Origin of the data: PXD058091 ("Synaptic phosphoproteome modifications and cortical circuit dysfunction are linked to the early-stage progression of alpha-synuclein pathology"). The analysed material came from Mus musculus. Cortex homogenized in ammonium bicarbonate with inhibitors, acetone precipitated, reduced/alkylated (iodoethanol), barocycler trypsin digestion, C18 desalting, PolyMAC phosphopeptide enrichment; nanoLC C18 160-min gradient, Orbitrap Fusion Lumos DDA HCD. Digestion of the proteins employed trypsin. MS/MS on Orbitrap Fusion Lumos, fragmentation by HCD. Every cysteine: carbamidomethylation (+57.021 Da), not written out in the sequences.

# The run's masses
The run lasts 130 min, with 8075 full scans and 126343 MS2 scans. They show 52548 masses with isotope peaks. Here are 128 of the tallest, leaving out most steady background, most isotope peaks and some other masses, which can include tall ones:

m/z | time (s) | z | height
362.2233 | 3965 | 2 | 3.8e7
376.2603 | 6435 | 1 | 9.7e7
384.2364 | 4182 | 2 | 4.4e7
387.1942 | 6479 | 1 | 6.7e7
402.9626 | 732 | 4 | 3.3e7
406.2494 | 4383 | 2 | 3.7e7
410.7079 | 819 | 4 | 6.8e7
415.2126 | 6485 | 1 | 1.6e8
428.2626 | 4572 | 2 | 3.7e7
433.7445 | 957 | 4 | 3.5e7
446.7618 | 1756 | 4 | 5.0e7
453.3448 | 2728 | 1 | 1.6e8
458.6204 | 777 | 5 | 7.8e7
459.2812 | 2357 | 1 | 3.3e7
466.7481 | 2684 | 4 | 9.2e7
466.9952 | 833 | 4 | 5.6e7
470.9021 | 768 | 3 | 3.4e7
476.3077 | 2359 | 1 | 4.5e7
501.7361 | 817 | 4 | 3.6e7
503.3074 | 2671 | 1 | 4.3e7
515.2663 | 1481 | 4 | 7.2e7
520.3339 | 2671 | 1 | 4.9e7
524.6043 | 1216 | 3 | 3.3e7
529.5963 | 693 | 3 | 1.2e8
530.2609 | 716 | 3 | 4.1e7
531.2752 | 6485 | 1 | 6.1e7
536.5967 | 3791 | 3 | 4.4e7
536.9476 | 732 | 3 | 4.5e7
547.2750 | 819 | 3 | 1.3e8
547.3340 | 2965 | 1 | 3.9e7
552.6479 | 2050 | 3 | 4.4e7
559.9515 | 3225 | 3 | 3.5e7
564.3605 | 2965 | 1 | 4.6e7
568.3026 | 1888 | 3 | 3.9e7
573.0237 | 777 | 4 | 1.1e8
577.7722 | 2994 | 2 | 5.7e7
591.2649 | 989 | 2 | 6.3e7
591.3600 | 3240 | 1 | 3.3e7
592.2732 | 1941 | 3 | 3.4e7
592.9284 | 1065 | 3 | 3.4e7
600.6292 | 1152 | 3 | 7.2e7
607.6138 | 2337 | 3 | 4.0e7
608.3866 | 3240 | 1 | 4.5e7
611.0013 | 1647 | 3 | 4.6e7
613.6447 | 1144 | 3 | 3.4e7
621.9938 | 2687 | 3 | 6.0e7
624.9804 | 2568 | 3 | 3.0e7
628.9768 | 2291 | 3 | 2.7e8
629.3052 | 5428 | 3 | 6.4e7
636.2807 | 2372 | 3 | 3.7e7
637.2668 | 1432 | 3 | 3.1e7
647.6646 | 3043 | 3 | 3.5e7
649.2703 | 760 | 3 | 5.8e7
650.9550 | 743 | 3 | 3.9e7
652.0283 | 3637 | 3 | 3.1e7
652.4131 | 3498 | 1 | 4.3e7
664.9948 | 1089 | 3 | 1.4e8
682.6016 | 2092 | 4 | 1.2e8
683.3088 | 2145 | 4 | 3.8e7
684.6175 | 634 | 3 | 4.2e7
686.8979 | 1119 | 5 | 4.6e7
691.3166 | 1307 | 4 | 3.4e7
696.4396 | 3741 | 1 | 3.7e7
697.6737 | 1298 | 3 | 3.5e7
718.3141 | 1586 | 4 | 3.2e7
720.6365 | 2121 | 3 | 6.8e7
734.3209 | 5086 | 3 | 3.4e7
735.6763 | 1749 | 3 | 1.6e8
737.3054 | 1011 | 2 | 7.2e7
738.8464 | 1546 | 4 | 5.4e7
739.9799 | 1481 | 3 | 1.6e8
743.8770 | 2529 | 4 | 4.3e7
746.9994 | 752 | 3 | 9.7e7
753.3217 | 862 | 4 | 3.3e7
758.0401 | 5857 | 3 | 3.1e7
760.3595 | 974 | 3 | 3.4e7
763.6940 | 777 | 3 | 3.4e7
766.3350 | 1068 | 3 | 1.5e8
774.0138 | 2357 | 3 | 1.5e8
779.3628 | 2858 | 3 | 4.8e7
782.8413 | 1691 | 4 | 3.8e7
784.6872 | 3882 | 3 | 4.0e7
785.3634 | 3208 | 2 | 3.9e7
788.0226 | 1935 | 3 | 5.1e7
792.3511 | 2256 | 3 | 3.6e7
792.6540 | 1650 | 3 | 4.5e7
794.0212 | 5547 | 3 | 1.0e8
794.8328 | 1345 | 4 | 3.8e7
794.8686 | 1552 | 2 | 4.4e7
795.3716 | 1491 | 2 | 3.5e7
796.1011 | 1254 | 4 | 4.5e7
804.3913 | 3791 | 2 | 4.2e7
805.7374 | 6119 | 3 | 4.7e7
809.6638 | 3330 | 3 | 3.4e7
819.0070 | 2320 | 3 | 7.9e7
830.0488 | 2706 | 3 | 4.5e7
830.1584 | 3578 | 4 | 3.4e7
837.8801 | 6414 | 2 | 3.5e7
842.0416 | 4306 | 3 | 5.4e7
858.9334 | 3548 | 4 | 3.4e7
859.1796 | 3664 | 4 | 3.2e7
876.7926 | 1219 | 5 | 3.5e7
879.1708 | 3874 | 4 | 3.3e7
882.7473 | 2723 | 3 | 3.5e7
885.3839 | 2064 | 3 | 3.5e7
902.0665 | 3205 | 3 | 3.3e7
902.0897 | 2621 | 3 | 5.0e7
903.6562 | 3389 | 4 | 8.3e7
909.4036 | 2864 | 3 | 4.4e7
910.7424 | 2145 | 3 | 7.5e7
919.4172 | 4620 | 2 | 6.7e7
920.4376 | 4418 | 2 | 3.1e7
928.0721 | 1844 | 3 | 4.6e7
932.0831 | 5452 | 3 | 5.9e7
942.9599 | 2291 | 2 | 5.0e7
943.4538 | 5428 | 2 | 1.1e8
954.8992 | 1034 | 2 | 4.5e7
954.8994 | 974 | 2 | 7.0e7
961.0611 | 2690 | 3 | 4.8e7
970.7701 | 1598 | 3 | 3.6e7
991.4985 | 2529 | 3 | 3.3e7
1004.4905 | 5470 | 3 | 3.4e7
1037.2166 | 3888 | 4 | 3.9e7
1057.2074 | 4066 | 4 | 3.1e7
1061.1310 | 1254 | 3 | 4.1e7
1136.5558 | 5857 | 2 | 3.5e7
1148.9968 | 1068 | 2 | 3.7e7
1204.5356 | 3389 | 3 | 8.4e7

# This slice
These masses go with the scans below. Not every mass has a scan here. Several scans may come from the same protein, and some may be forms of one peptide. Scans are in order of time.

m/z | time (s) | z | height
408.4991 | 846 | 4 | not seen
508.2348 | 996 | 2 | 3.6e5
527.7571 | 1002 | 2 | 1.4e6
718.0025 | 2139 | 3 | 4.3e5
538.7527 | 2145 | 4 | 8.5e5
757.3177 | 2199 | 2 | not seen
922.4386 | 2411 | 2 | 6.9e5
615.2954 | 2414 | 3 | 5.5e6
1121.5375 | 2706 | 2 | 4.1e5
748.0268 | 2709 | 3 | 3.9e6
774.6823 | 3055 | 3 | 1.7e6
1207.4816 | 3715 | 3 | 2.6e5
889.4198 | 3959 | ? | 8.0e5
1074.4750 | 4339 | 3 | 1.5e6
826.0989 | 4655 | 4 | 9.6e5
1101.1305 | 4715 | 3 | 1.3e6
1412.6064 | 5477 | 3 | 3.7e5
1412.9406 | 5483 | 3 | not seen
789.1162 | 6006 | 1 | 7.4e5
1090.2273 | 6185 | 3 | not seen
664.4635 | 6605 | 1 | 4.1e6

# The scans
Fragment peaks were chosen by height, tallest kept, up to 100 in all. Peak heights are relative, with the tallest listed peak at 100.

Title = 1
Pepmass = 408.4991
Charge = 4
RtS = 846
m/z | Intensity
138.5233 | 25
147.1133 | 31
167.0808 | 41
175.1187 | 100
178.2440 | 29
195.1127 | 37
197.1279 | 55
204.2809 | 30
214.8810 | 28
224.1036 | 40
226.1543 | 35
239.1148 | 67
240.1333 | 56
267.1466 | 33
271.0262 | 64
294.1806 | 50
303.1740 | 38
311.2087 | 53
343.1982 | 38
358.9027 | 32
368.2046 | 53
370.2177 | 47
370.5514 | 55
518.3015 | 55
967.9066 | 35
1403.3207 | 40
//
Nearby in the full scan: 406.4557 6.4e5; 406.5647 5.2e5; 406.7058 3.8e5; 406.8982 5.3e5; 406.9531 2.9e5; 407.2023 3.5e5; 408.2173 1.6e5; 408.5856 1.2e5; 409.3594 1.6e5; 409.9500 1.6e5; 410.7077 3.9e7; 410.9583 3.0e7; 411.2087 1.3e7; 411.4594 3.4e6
Matched peaks: no ion series assigned
Candidate sequences: no reliable match

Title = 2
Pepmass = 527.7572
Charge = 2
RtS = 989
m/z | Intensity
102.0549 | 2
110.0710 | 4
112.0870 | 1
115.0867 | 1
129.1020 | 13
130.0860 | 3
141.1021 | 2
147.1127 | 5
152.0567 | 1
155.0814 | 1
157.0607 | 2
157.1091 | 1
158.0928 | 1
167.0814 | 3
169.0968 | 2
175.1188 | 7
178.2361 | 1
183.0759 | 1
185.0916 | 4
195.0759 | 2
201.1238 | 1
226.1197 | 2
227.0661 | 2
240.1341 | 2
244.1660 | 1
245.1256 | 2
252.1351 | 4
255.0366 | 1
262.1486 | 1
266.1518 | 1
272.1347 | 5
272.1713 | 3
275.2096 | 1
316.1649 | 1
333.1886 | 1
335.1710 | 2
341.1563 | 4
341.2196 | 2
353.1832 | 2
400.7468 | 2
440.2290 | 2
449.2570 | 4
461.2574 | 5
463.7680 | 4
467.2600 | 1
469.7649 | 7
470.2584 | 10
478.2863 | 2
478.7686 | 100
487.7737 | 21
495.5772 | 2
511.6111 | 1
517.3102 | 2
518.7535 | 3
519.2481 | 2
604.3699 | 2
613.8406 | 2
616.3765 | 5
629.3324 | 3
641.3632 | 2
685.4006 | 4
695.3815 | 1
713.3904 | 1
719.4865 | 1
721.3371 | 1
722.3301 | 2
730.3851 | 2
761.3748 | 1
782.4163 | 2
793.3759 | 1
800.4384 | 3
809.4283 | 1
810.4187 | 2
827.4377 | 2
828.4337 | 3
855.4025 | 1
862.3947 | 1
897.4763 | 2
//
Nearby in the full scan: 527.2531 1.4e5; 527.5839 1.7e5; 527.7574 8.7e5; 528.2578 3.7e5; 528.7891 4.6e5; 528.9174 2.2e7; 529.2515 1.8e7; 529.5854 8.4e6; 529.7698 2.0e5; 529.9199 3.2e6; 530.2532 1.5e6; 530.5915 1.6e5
Matched peaks:
175.1188: y1 +R
262.1486: y2 +S
333.1886: y3 +A
517.3102: y5 +LA
616.3765: y6 +V
272.1347: b2 +RD
722.3301: b6
157.1091: y1-H2O
158.0928: y1-NH3
245.1256: y2-NH3
316.1649: y3-NH3
685.4006: y7-H3PO4
800.4384: y8-H3PO4
341.1563: b3-H3PO4
440.2290: b4-H3PO4
695.3815: b7-H3PO4
782.4163: b8-H3PO4
862.3947: b8-H2O
478.7686: precursor-H3PO4^2
518.7535: precursor-H2O^2
519.2481: precursor-NH3^2
112.0870: imm. R-NH3
Candidate sequences:
1. RDS[Phospho]VLAASR (99%)

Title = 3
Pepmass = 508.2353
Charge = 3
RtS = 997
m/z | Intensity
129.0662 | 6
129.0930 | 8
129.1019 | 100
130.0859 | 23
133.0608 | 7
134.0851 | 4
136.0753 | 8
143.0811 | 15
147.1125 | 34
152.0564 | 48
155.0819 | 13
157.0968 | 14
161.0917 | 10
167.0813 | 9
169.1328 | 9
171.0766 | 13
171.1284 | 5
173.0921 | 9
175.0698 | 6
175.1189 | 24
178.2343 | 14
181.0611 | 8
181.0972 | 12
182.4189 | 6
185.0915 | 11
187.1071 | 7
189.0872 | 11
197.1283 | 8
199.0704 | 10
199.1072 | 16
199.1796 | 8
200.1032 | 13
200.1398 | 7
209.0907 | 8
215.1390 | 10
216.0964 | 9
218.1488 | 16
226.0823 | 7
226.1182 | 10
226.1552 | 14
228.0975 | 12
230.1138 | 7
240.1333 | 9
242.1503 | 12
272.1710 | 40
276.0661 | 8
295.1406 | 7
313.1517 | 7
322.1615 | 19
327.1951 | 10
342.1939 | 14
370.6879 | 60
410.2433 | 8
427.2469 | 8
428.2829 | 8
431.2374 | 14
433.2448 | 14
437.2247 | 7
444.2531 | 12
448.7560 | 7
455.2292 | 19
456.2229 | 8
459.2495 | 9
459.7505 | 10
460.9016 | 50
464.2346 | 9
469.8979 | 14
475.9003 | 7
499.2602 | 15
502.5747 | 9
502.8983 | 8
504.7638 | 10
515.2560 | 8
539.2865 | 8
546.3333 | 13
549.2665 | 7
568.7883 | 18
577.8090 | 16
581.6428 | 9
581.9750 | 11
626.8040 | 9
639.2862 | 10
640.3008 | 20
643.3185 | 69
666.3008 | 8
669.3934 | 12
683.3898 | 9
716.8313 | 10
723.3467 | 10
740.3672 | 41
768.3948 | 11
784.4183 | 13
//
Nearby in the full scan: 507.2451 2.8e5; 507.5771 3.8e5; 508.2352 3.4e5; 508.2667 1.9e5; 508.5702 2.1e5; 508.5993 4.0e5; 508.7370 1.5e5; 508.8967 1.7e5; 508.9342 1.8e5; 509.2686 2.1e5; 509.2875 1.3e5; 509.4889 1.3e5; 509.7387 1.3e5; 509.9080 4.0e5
Matched peaks:
147.1125: y1 +K
218.1488: y2 +A
433.2448: y4 +SQ
546.3333: y5 +L
683.3898: y6 +H
342.1939: y6^2
448.7560: y8^2 +NV
129.1019: y1-H2O
130.0859: y1-NH3
200.1398: y2-H2O
504.7638: y9-NH3^2
568.7883: y10-NH3^2
171.0766: b2-H3PO4
Candidate sequences:
1. TS[Phospho]TQENVHLSQAK (40%)
2. T[Phospho]STQENVHLSQAK (25%)
3. TST[Phospho]QENVHLSQAK (25%)
The site of the modification is ambiguous.

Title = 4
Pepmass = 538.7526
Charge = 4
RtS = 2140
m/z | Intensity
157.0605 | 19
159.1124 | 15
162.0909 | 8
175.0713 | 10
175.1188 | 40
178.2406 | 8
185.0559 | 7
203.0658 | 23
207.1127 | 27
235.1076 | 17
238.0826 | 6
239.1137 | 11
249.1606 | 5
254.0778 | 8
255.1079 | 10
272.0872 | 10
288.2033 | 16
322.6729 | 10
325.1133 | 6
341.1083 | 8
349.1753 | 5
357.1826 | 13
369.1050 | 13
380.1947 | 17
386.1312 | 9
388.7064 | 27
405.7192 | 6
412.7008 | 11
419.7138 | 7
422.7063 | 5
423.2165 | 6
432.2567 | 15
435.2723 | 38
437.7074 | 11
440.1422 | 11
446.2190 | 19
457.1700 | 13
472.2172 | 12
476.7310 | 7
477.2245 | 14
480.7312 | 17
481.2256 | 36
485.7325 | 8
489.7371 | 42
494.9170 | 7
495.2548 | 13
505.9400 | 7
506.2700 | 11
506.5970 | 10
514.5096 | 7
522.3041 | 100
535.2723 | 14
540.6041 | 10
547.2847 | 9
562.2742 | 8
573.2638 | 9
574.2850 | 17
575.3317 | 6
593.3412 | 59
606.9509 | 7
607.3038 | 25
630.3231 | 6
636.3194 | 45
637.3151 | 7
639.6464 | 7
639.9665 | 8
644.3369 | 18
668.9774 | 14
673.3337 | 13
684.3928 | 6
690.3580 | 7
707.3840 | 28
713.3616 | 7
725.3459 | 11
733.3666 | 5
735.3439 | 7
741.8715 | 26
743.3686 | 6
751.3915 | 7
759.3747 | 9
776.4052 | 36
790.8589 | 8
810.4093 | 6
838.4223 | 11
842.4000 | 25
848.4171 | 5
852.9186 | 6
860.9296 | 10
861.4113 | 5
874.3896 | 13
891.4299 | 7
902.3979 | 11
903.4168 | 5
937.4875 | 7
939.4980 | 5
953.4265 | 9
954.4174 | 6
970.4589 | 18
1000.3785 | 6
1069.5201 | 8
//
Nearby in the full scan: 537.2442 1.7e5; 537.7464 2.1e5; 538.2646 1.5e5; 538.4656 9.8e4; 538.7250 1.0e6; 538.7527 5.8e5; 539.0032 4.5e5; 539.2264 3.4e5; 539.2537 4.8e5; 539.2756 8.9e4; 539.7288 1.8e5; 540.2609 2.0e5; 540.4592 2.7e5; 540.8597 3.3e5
Matched peaks:
175.1188: y1 +R
432.2567: y3 +KE
547.2847: y4 +D
644.3369: y5 +P
322.6729: y5^2
790.8589: y12^2
573.2638: y13^3 +H
639.9665: y15^3 +VT
668.9774: y16^3 +S
235.1076: b2 +FS
713.3616: y6-H3PO4
357.1826: y6-H3PO4^2
842.4000: y7-H3PO4
970.4589: y8-H3PO4
485.7325: y8-H3PO4^2
1069.5201: y9-H3PO4
535.2723: y9-H3PO4^2
741.8715: y12-H3PO4^2
860.9296: y14-H3PO4^2
207.1127: a2
Candidate sequences:
1. FSVTHHYLVQES[Phospho]PDKER (99%)

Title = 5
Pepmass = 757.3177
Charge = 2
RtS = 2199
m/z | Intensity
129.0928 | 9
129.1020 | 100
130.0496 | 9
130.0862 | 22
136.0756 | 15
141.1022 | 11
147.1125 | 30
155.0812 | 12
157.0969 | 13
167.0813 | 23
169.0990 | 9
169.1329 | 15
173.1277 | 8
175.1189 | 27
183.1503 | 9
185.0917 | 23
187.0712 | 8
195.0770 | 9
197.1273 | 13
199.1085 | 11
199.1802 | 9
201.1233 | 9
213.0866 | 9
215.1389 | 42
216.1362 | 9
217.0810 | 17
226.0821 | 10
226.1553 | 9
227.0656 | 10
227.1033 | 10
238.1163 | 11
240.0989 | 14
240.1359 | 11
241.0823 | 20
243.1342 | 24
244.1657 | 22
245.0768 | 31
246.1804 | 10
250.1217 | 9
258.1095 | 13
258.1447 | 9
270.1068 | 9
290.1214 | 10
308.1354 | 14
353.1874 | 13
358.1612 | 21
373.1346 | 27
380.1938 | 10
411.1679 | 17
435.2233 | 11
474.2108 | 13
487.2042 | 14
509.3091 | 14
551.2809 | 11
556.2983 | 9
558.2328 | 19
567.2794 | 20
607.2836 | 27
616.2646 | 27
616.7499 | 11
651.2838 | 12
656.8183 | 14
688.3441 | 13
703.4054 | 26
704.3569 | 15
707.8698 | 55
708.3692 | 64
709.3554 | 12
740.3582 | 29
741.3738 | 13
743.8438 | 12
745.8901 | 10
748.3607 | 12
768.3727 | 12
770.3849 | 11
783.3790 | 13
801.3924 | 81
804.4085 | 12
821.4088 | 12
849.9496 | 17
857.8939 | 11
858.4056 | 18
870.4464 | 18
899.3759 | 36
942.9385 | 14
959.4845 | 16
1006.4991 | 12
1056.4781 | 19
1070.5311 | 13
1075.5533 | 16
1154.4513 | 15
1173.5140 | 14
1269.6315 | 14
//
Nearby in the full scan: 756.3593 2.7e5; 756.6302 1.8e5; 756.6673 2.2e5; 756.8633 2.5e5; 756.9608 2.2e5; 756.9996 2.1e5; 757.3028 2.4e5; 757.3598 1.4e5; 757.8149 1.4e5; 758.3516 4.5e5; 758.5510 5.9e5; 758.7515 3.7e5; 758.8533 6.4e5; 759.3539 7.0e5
Matched peaks:
147.1125: y1 +K
244.1657: y2 +P
411.1679: y3 +S[Phospho]
899.3759: y7
243.1342: b2 +LE
358.1612: b3 +D
487.2042: b4 +E
129.1020: y1-H2O
130.0862: y1-NH3
226.1553: y2-H2O
607.2836: y5-H3PO4
801.3924: y7-H3PO4
1173.5140: y10-H3PO4
215.1389: a2
373.1346: int DEQ
Candidate sequences:
1. LEDEQPPT[Phospho]LS[Phospho]PK (99%)

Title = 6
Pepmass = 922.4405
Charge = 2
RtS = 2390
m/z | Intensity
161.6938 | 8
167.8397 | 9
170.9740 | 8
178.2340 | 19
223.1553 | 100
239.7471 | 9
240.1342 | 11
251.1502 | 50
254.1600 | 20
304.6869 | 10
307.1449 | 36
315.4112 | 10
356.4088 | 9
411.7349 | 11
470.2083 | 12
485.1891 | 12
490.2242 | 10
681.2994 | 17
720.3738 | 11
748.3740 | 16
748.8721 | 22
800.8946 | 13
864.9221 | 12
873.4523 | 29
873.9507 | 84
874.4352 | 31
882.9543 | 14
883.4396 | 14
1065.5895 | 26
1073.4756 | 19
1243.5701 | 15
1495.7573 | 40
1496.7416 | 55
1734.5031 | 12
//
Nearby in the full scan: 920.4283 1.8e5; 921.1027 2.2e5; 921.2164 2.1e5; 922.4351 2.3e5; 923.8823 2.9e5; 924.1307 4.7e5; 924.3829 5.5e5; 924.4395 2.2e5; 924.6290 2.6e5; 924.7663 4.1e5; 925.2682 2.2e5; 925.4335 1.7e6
Matched peaks:
307.1449: y2 +CK
470.2083: y3 +Y
681.2994: y5 +PN
251.1502: b2 +HI
1495.7573: y13-H3PO4
748.3740: y13-H3PO4^2
1065.5895: b10-H3PO4
720.3738: b13-H3PO4^2
223.1553: a2
873.4523: precursor-H3PO4^2
254.1600: int PR
748.8721: y13-H3PO4^2 M+1
Candidate sequences:
1. HIPRPPQLGS[Phospho]PNYCK (90%)

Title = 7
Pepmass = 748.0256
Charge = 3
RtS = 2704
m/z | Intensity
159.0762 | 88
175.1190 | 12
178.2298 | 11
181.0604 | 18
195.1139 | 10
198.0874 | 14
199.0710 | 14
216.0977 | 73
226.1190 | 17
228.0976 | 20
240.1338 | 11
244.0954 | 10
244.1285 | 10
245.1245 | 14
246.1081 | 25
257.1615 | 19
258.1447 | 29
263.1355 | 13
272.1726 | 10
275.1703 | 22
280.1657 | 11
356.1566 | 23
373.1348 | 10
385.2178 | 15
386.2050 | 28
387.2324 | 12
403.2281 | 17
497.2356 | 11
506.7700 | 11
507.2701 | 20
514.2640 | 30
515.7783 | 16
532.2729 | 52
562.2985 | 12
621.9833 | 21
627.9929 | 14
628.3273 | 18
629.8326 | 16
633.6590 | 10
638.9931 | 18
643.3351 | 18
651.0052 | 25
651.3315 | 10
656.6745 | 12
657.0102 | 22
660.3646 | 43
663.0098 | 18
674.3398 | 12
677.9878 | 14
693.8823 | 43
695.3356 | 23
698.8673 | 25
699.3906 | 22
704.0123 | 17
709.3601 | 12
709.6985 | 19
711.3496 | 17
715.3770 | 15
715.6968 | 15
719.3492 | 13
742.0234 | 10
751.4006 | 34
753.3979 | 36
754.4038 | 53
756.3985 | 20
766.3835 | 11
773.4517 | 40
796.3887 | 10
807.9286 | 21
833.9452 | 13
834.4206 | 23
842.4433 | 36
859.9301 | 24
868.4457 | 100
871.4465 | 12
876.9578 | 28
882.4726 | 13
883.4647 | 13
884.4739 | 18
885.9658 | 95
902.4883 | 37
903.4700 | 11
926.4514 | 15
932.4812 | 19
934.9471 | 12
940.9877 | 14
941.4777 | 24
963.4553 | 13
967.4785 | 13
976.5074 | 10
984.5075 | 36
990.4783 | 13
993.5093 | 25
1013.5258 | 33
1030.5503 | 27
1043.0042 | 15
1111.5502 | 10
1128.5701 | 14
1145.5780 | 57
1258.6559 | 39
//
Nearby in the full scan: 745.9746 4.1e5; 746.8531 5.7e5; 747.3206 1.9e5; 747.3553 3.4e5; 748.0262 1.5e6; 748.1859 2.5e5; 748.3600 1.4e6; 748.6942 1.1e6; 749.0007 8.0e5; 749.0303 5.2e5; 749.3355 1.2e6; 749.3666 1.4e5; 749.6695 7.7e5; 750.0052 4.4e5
Matched peaks:
275.1703: y2 +QK
403.2281: y3 +Q
532.2729: y4 +E
660.3646: y5 +K
773.4517: y6 +L
387.2324: y6^2
902.4883: y7 +E
1030.5503: y8 +Q
515.7783: y8^2
1145.5780: y9 +D
1258.6559: y10 +L
629.8326: y10^2
693.8823: y11^2 +K
751.4006: y12^2 +D
807.9286: y13^2 +L
934.9471: y15^2 +SS[Phospho]
695.3356: y17^3 +SQ
159.0762: b2 +SA
246.1081: b3 +S
257.1615: y2-H2O
258.1447: y2-NH3
385.2178: y3-H2O
386.2050: y3-NH3
514.2640: y4-H2O
643.3351: y5-NH3
884.4739: y7-H2O
1013.5258: y8-NH3
506.7700: y8-H2O^2
507.2701: y8-NH3^2
842.4433: y14-H3PO4^2
885.9658: y15-H3PO4^2
990.4783: y16-NH3^2
993.5093: y17-H3PO4^2
228.0976: b3-H2O
356.1566: b4-H2O
742.0234: precursor-H2O^3
198.0874: int SQ-H2O
216.0977: int SQ
244.1285: int DK
373.1348: int DQE
Candidate sequences:
1. SASQSS[Phospho]LDKLDQELKEQQK (90%)
2. SASQS[Phospho]SLDKLDQELKEQQK (5%)
The site of the modification is ambiguous.

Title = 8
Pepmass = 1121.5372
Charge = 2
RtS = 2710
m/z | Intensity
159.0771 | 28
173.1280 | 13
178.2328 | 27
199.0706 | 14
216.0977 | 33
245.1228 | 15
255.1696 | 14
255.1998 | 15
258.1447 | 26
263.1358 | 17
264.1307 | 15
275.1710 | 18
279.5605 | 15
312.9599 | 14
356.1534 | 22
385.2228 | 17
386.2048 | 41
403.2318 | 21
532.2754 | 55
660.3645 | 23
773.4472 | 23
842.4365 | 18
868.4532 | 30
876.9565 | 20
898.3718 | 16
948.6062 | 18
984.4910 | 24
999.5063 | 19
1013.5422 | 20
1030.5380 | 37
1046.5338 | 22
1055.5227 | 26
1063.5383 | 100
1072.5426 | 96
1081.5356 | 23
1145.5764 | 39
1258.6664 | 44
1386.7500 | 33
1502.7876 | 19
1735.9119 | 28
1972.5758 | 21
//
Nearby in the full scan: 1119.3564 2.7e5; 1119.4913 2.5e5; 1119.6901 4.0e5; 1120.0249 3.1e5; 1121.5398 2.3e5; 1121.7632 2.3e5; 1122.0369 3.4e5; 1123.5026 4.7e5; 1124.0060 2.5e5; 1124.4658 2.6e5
Matched peaks:
275.1710: y2 +QK
403.2318: y3 +Q
532.2754: y4 +E
660.3645: y5 +K
773.4472: y6 +L
1030.5380: y8 +QE
1145.5764: y9 +D
1258.6664: y10 +L
1386.7500: y11 +K
159.0771: b2 +SA
258.1447: y2-NH3
386.2048: y3-NH3
1013.5422: y8-NH3
842.4365: y14-H3PO4^2
356.1534: b4-H2O
999.5063: b10-H3PO4
1072.5426: precursor-H3PO4^2
216.0977: int SQ
Candidate sequences:
1. SASQSS[Phospho]LDKLDQELKEQQK (45%)
2. SASQS[Phospho]SLDKLDQELKEQQK (30%)
3. SAS[Phospho]QSSLDKLDQELKEQQK (20%)
The site of the modification is ambiguous.

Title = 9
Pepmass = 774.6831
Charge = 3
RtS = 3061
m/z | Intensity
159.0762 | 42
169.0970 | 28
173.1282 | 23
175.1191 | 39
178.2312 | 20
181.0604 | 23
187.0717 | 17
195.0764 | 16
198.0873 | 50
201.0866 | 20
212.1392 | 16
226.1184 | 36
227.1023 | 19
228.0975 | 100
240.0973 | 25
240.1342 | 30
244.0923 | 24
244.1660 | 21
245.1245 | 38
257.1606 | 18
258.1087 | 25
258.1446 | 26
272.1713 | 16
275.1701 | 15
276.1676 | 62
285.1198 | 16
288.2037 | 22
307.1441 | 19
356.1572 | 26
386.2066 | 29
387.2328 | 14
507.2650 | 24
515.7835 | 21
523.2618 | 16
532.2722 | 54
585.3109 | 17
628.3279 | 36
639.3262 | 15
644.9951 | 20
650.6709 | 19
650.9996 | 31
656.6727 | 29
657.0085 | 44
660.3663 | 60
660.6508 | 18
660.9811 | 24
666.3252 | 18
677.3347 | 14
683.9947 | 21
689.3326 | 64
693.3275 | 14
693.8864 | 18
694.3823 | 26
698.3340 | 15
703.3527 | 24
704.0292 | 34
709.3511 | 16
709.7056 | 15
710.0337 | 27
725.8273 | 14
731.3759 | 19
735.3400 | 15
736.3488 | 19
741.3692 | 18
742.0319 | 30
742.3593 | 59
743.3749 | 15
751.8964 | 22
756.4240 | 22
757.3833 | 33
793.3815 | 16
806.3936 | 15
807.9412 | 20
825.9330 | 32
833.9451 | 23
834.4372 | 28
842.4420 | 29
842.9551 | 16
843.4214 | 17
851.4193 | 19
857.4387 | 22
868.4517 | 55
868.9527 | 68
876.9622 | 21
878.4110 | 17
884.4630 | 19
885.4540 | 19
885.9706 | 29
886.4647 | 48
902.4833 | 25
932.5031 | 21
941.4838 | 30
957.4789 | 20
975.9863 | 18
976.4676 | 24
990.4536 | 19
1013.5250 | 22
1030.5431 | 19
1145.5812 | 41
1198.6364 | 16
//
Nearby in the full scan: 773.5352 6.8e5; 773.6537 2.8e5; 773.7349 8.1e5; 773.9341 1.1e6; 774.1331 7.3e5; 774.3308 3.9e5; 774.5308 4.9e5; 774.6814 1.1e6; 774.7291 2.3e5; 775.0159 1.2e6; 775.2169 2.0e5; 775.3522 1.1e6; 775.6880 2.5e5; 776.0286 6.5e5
Compared with scan 7, this peptide measures about 79.97 Da heavier. Shared peaks include scan 7's y5, y6^2, y7, y8, y8^2, y9, y11^2 and y13^2.
Matched peaks:
275.1701: y2 +QK
532.2722: y4 +EQ
660.3663: y5 +K
387.2328: y6^2 +L
902.4833: y7 +E
1030.5431: y8 +Q
515.7835: y8^2
1145.5812: y9 +D
693.8864: y11^2 +KL
807.9412: y13^2 +LD
666.3252: y16^3 +QSS[Phospho]
159.0762: b2 +SA
257.1606: y2-H2O
258.1446: y2-NH3
386.2066: y3-NH3
756.4240: y6-NH3
885.4540: y7-NH3
1013.5250: y8-NH3
507.2650: y8-NH3^2
842.4420: y14-H3PO4^2
885.9706: y15-H3PO4^2
990.4536: y16-NH3^2
228.0975: b3-H3PO4
356.1572: b4-H3PO4
742.0319: precursor-H3PO4^3
694.3823: y11^2 M+1
886.4647: y15-H3PO4^2 M+1
Candidate sequences:
1. SAS[Phospho]QSS[Phospho]LDKLDQELKEQQK (70%)
2. SAS[Phospho]QS[Phospho]SLDKLDQELKEQQK (20%)
3. S[Phospho]ASQSS[Phospho]LDKLDQELKEQQK (5%)
The site of the modification is ambiguous.

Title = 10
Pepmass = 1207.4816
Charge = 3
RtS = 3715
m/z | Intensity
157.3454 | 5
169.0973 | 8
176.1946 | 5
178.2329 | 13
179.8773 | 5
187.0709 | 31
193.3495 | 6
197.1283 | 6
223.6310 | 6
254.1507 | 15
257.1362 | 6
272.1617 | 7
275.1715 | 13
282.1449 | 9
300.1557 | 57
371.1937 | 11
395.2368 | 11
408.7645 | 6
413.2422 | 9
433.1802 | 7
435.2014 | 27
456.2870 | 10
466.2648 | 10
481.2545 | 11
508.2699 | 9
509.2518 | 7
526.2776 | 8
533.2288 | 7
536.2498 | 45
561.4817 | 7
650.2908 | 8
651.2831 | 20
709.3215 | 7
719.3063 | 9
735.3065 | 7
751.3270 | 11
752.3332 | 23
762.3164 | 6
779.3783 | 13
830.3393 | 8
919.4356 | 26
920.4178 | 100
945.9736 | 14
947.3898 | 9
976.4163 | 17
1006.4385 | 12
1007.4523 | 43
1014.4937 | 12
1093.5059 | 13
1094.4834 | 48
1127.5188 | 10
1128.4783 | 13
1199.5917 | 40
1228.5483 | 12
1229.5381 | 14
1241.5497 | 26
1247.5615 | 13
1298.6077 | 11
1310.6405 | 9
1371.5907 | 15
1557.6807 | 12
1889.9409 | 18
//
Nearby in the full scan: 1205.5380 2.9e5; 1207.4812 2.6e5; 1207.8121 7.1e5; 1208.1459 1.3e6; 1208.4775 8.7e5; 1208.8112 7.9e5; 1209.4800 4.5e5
Matched peaks:
275.1715: y3 +GAK
435.2014: y4 +C
536.2498: y5 +T
650.2908: y6 +N
751.3270: y7 +T
919.4356: y9 +PA
1093.5059: y11 +SS
187.0709: b2 +EG
300.1557: b3 +I
413.2422: b4 +L
282.1449: b3-H2O
395.2368: b4-H2O
466.2648: b5-H2O
1127.5188: b10-H2O
1128.4783: b10-NH3
1228.5483: b11-H2O
1229.5381: b11-NH3
272.1617: a3
Candidate sequences:
1. EGILADCEKETCS[Phospho]PVS[Phospho]EGEEFSSPATNTCGAK (40%)
2. EGILADCEKETCSPVSEGEEFS[Phospho]S[Phospho]PATNTCGAK (15%)
3. EGILADCEKETCS[Phospho]PVSEGEEFSS[Phospho]PATNTCGAK (10%)
4. EGILADCEKET[Phospho]CS[Phospho]PVSEGEEFSSPATNTCGAK (10%)
The site of the modification is ambiguous.

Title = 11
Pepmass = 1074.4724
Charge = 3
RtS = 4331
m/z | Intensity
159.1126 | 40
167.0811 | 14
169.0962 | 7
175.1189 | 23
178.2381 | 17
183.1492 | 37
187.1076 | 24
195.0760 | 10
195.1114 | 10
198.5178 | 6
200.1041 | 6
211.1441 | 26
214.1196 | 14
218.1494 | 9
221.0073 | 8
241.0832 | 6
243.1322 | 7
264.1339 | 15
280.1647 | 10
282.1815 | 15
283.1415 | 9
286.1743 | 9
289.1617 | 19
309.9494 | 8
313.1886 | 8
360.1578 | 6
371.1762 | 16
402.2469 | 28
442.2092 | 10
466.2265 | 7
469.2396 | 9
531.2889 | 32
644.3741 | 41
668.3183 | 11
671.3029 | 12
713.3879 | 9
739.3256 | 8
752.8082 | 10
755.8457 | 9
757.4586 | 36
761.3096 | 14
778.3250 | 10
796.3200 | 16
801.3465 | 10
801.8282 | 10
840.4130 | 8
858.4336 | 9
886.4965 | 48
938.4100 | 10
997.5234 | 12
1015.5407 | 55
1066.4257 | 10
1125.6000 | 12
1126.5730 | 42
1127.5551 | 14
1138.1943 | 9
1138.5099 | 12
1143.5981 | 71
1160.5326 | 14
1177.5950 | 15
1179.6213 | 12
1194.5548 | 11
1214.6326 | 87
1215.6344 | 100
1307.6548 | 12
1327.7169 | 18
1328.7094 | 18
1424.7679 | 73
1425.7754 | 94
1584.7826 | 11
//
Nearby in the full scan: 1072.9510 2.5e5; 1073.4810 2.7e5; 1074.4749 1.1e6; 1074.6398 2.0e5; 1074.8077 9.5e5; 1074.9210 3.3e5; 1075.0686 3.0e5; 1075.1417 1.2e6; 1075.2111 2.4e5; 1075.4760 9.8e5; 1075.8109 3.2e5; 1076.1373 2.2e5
Matched peaks:
175.1189: y1 +R
289.1617: y2 +N
402.2469: y3 +I
531.2889: y4 +E
644.3741: y5 +L
757.4586: y6 +I
886.4965: y7 +E
1015.5407: y8 +E
1143.5981: y9 +Q
1214.6326: y10 +A
1327.7169: y11 +L
1424.7679: y12 +P
1584.7826: y13 +C
187.1076: b2 +SV
286.1743: b3 +V
997.5234: y8-H2O
1125.6000: y9-H2O
1126.5730: y9-NH3
169.0962: b2-H2O
469.2396: b5-H3PO4
840.4130: b8-H3PO4
159.1126: a2
183.1492: int PL-CO
200.1041: int AQ
211.1441: int PL
214.1196: int VN
243.1322: int EI
282.1815: int PLA
313.1886: int VVN
371.1762: int CPL
442.2092: int CPLA
1215.6344: y10 M+1
1328.7094: y11 M+1
1425.7754: y12 M+1
Candidate sequences:
1. SVVNS[Phospho]PHHS[Phospho]TQSDTCPLAQEEILEINR (30%)
2. SVVNS[Phospho]PHHSTQS[Phospho]DTCPLAQEEILEINR (25%)
3. SVVNS[Phospho]PHHST[Phospho]QSDTCPLAQEEILEINR (15%)
4. SVVNS[Phospho]PHHSTQSDT[Phospho]CPLAQEEILEINR (10%)
The site of the modification is ambiguous.

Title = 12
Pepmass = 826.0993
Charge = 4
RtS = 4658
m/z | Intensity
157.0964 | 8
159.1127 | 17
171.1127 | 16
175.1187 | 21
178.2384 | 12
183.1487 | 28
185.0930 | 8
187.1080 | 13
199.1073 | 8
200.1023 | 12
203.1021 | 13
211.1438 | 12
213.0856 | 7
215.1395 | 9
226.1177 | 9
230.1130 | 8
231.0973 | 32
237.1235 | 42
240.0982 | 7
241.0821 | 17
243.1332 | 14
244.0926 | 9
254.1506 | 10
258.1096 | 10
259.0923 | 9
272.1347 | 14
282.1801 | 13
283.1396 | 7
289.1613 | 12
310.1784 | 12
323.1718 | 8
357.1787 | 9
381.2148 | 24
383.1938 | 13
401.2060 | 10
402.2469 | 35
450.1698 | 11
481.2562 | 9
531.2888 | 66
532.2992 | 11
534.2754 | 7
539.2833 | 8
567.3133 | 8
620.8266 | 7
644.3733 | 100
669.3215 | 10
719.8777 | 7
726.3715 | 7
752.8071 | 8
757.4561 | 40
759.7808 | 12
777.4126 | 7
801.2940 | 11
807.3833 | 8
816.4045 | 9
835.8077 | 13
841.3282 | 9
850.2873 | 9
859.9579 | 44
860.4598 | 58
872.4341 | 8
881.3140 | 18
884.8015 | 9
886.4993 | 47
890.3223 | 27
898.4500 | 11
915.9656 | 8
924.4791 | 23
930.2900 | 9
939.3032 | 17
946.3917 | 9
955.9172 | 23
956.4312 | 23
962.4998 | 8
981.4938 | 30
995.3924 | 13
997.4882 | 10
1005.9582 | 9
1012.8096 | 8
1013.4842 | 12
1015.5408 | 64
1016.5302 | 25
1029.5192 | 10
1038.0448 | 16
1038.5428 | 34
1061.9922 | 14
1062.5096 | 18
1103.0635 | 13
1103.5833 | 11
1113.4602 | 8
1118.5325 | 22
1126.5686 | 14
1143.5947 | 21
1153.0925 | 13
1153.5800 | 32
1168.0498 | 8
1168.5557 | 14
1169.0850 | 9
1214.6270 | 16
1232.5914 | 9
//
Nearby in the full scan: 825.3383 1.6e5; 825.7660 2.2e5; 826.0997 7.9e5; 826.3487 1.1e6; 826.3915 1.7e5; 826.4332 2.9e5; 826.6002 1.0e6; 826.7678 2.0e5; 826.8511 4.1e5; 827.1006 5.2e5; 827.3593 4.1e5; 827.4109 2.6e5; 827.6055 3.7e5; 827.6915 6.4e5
Matched peaks:
175.1187: y1 +R
289.1613: y2 +N
402.2469: y3 +I
531.2888: y4 +E
644.3733: y5 +L
757.4561: y6 +I
886.4993: y7 +E
1015.5408: y8 +E
1143.5947: y9 +Q
1214.6270: y10 +A
187.1080: b2 +SV
939.3032: b15^2
272.1347: y2-NH3
1126.5686: y9-NH3
383.1938: b4-NH3
759.7808: b13-H3PO4^2
850.2873: b14-H2O^2
890.3223: b15-H3PO4^2
930.2900: b15-H2O^2
159.1127: a2
282.1801: int PLA
357.1787: int EIN
539.2833: int PLAQE
Candidate sequences:
1. SVVNS[Phospho]PHHS[Phospho]TQS[Phospho]DTCPLAQEEILEINR (30%)
2. SVVNS[Phospho]PHHS[Phospho]T[Phospho]QSDTCPLAQEEILEINR (25%)
3. SVVNS[Phospho]PHHST[Phospho]QS[Phospho]DTCPLAQEEILEINR (15%)
4. SVVNSPHHS[Phospho]T[Phospho]QS[Phospho]DTCPLAQEEILEINR (5%)
The site of the modification is ambiguous.

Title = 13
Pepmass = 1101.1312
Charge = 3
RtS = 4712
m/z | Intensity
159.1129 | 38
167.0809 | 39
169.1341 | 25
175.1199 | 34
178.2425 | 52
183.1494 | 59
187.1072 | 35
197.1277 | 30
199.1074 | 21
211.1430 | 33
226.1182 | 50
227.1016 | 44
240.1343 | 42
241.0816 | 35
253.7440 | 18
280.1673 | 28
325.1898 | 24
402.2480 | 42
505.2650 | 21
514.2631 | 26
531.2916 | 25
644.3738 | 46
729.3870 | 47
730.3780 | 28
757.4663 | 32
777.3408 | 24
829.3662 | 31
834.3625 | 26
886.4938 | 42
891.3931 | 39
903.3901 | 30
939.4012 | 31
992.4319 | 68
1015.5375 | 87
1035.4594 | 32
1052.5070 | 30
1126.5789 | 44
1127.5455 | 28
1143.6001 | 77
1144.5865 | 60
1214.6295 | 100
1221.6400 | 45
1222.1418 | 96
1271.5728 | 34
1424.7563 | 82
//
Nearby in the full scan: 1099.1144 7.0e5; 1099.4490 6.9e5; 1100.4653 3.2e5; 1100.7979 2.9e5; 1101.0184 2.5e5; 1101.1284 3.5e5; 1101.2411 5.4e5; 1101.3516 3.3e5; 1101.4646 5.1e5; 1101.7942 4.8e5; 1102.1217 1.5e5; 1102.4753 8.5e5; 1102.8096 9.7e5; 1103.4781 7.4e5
Matched peaks:
175.1199: y1 +R
402.2480: y3 +IN
531.2916: y4 +E
644.3738: y5 +L
757.4663: y6 +I
886.4938: y7 +E
1015.5375: y8 +E
1143.6001: y9 +Q
1214.6295: y10 +A
1424.7563: y12 +PL
187.1072: b2 +SV
514.2631: y4-NH3
1126.5789: y9-NH3
159.1129: a2
Candidate sequences:
1. SVVNS[Phospho]PHHS[Phospho]TQS[Phospho]DTCPLAQEEILEINR (25%)
2. SVVNS[Phospho]PHHS[Phospho]T[Phospho]QSDTCPLAQEEILEINR (15%)
3. SVVNS[Phospho]PHHS[Phospho]TQSDT[Phospho]CPLAQEEILEINR (10%)
4. SVVNS[Phospho]PHHSTQS[Phospho]DT[Phospho]CPLAQEEILEINR (10%)
The site of the modification is ambiguous.

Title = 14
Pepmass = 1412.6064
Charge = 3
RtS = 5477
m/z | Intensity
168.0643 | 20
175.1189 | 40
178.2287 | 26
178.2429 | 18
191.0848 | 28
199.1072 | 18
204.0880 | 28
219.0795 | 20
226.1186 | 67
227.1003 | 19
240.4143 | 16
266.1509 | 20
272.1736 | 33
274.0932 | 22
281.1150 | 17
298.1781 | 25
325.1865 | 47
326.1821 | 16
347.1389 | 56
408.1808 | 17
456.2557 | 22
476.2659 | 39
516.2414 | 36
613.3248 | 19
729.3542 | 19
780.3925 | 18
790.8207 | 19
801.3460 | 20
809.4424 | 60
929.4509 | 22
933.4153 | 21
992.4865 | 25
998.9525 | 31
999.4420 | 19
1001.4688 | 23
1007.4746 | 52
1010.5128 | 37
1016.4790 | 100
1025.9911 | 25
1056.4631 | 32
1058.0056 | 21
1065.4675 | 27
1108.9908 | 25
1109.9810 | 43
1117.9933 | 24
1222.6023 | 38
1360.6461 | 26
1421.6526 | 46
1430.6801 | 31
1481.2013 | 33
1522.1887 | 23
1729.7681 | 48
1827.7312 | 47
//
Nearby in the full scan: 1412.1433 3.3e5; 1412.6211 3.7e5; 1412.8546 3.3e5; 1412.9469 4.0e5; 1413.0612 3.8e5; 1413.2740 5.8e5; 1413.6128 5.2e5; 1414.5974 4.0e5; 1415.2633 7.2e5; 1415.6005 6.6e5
Matched peaks:
175.1189: y1 +R
476.2659: y4 +GML
613.3248: y5 +H
809.4424: y7 +PV
1010.5128: y9 +NS
1222.6023: y11 +PD
1065.4675: y19^2
219.0795: b2 +SM
347.1389: b3 +Q
1016.4790: y19-H3PO4^2
1056.4631: y19-H2O^2
191.0848: a2
Candidate sequences:
1. SMQFDDS[Phospho]IGVLQANSQGFTPPGMDRSS[Phospho]PDNSPVHGMLR (25%)
2. SMQFDDSIGVLQANSQGFT[Phospho]PPGMDRSS[Phospho]PDNSPVHGMLR (20%)
3. SMQFDDSIGVLQANS[Phospho]QGFTPPGMDRSS[Phospho]PDNSPVHGMLR (5%)
The site of the modification is ambiguous.

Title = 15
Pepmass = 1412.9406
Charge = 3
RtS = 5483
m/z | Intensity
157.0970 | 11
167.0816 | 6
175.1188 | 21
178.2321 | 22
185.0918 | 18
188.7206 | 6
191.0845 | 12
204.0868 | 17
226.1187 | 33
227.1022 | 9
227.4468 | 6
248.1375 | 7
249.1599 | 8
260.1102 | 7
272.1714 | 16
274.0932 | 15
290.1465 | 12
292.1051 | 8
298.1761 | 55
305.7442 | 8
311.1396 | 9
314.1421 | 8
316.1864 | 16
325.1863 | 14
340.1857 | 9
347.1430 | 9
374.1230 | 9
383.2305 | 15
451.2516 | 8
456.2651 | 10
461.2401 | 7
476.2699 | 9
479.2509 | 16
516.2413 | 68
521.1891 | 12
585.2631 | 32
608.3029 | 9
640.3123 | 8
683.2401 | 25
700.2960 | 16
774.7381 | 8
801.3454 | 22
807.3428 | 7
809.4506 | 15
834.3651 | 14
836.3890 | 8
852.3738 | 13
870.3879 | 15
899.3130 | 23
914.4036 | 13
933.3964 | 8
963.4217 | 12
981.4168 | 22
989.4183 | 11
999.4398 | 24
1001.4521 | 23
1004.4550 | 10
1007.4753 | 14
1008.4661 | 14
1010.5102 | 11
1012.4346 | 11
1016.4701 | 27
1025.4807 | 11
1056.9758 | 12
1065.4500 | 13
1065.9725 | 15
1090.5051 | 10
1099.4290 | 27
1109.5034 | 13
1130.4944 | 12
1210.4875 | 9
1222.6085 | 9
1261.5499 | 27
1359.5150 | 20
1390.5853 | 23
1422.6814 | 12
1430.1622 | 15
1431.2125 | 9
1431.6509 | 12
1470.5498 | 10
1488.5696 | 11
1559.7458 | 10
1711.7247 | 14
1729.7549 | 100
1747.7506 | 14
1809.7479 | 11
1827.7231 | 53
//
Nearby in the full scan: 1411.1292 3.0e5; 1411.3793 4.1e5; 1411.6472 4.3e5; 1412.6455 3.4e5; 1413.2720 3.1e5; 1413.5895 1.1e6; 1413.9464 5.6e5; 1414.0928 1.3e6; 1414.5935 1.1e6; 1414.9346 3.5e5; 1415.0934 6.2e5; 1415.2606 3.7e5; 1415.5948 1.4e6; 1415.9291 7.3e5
Matched peaks:
175.1188: y1 +R
476.2699: y4 +GML
809.4506: y7 +PVH
1010.5102: y9 +NS
1222.6085: y11 +PD
1747.7506: y15
1065.4500: y19^2
347.1430: b3 +SMQ
981.4168: b9
1729.7549: y15-H2O
1016.4701: y19-H3PO4^2
1056.9758: y19-NH3^2
191.0845: a2
Candidate sequences:
1. SMQFDDSIGVLQANSQGFT[Phospho]PPGMDRSS[Phospho]PDNSPVHGMLR isolated at M+1 (10%)
2. SMQFDDS[Phospho]IGVLQANSQGFT[Phospho]PPGMDRSSPDNSPVHGMLR isolated at M+1 (10%)
3. SMQFDDSIGVLQANS[Phospho]QGFT[Phospho]PPGMDRSSPDNSPVHGMLR isolated at M+1 (5%)
4. SMQFDDS[Phospho]IGVLQANSQGFTPPGMDRSS[Phospho]PDNSPVHGMLR isolated at M+1 (5%)
The site of the modification is ambiguous.

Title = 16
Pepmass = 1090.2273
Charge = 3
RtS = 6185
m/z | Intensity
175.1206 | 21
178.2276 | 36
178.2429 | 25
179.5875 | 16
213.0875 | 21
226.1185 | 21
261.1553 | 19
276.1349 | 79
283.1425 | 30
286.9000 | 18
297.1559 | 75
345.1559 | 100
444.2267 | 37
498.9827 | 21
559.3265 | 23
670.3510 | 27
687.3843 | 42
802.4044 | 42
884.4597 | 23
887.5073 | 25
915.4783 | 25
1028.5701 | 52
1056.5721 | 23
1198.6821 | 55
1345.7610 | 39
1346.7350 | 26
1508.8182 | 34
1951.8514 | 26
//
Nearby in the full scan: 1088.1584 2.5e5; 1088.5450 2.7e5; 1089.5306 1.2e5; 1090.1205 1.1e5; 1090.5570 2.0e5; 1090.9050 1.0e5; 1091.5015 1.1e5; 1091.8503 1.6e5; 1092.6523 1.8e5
Matched peaks:
261.1553: y2 +NK
559.3265: y5 +GQL
687.3843: y6 +Q
802.4044: y7 +D
915.4783: y8 +L
1028.5701: y9 +L
1198.6821: y11 +GI
1345.7610: y12 +F
1508.8182: y13 +Y
276.1349: b2 +FQ
670.3510: y6-NH3
345.1559: b3-H2O
444.2267: b4-H2O
226.1185: int QP
283.1425: int QPG
297.1559: int PAQ
Candidate sequences:
1. FQSVPAQPGQTS[Phospho]PLLQYFGILLDQGQLNK isolated at M+1 (40%)
2. FQS[Phospho]VPAQPGQTSPLLQYFGILLDQGQLNK isolated at M+1 (40%)
3. FQSVPAQPGQT[Phospho]SPLLQYFGILLDQGQLNK isolated at M+1 (5%)
The site of the modification is ambiguous.

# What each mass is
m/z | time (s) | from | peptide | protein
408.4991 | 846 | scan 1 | unassigned | -
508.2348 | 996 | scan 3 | TS[Phospho]TQENVHLSQAK (site uncertain) | Mboat2
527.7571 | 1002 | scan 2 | RDS[Phospho]VLAASR | Itpr1
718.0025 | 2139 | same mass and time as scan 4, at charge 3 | FSVTHHYLVQES[Phospho]PDKER | Rab3gap1
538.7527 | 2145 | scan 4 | FSVTHHYLVQES[Phospho]PDKER | Rab3gap1
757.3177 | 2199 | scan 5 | LEDEQPPT[Phospho]LS[Phospho]PK | Kcnma1
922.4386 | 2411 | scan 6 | HIPRPPQLGS[Phospho]PNYCK | Kcnc1
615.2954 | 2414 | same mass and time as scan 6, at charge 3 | HIPRPPQLGS[Phospho]PNYCK | Kcnc1
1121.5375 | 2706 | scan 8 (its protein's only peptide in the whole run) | SASQSS[Phospho]LDKLDQELKEQQK (site uncertain) | Spag9 (rests on one peptide)
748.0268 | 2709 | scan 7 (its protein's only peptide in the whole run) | SASQSS[Phospho]LDKLDQELKEQQK (site uncertain) | Spag9 (rests on one peptide)
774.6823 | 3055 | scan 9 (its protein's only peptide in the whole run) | SAS[Phospho]QSS[Phospho]LDKLDQELKEQQK (site uncertain) | Spag9 (rests on one peptide)
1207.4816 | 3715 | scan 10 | EGILADCEKETCS[Phospho]PVS[Phospho]EGEEFSSPATNTCGAK (only a guess) | Slc7a14, if the peptide is right
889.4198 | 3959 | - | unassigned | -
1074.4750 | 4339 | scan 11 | SVVNS[Phospho]PHHS[Phospho]TQSDTCPLAQEEILEINR (only a guess) | Kcnc1, if the peptide is right
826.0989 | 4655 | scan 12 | SVVNS[Phospho]PHHS[Phospho]TQS[Phospho]DTCPLAQEEILEINR (only a guess) | Kcnc1, if the peptide is right
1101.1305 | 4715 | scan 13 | SVVNS[Phospho]PHHS[Phospho]TQS[Phospho]DTCPLAQEEILEINR (only a guess) | Kcnc1, if the peptide is right
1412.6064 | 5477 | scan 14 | SMQFDDS[Phospho]IGVLQANSQGFTPPGMDRSS[Phospho]PDNSPVHGMLR (only a guess) | Kcnma1, if the peptide is right
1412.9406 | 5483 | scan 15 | SMQFDDSIGVLQANSQGFT[Phospho]PPGMDRSS[Phospho]PDNSPVHGMLR isolated at M+1 (only a guess) | Kcnma1, if the peptide is right
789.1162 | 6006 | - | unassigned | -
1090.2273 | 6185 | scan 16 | FQSVPAQPGQTS[Phospho]PLLQYFGILLDQGQLNK isolated at M+1 (site uncertain) | Cltc
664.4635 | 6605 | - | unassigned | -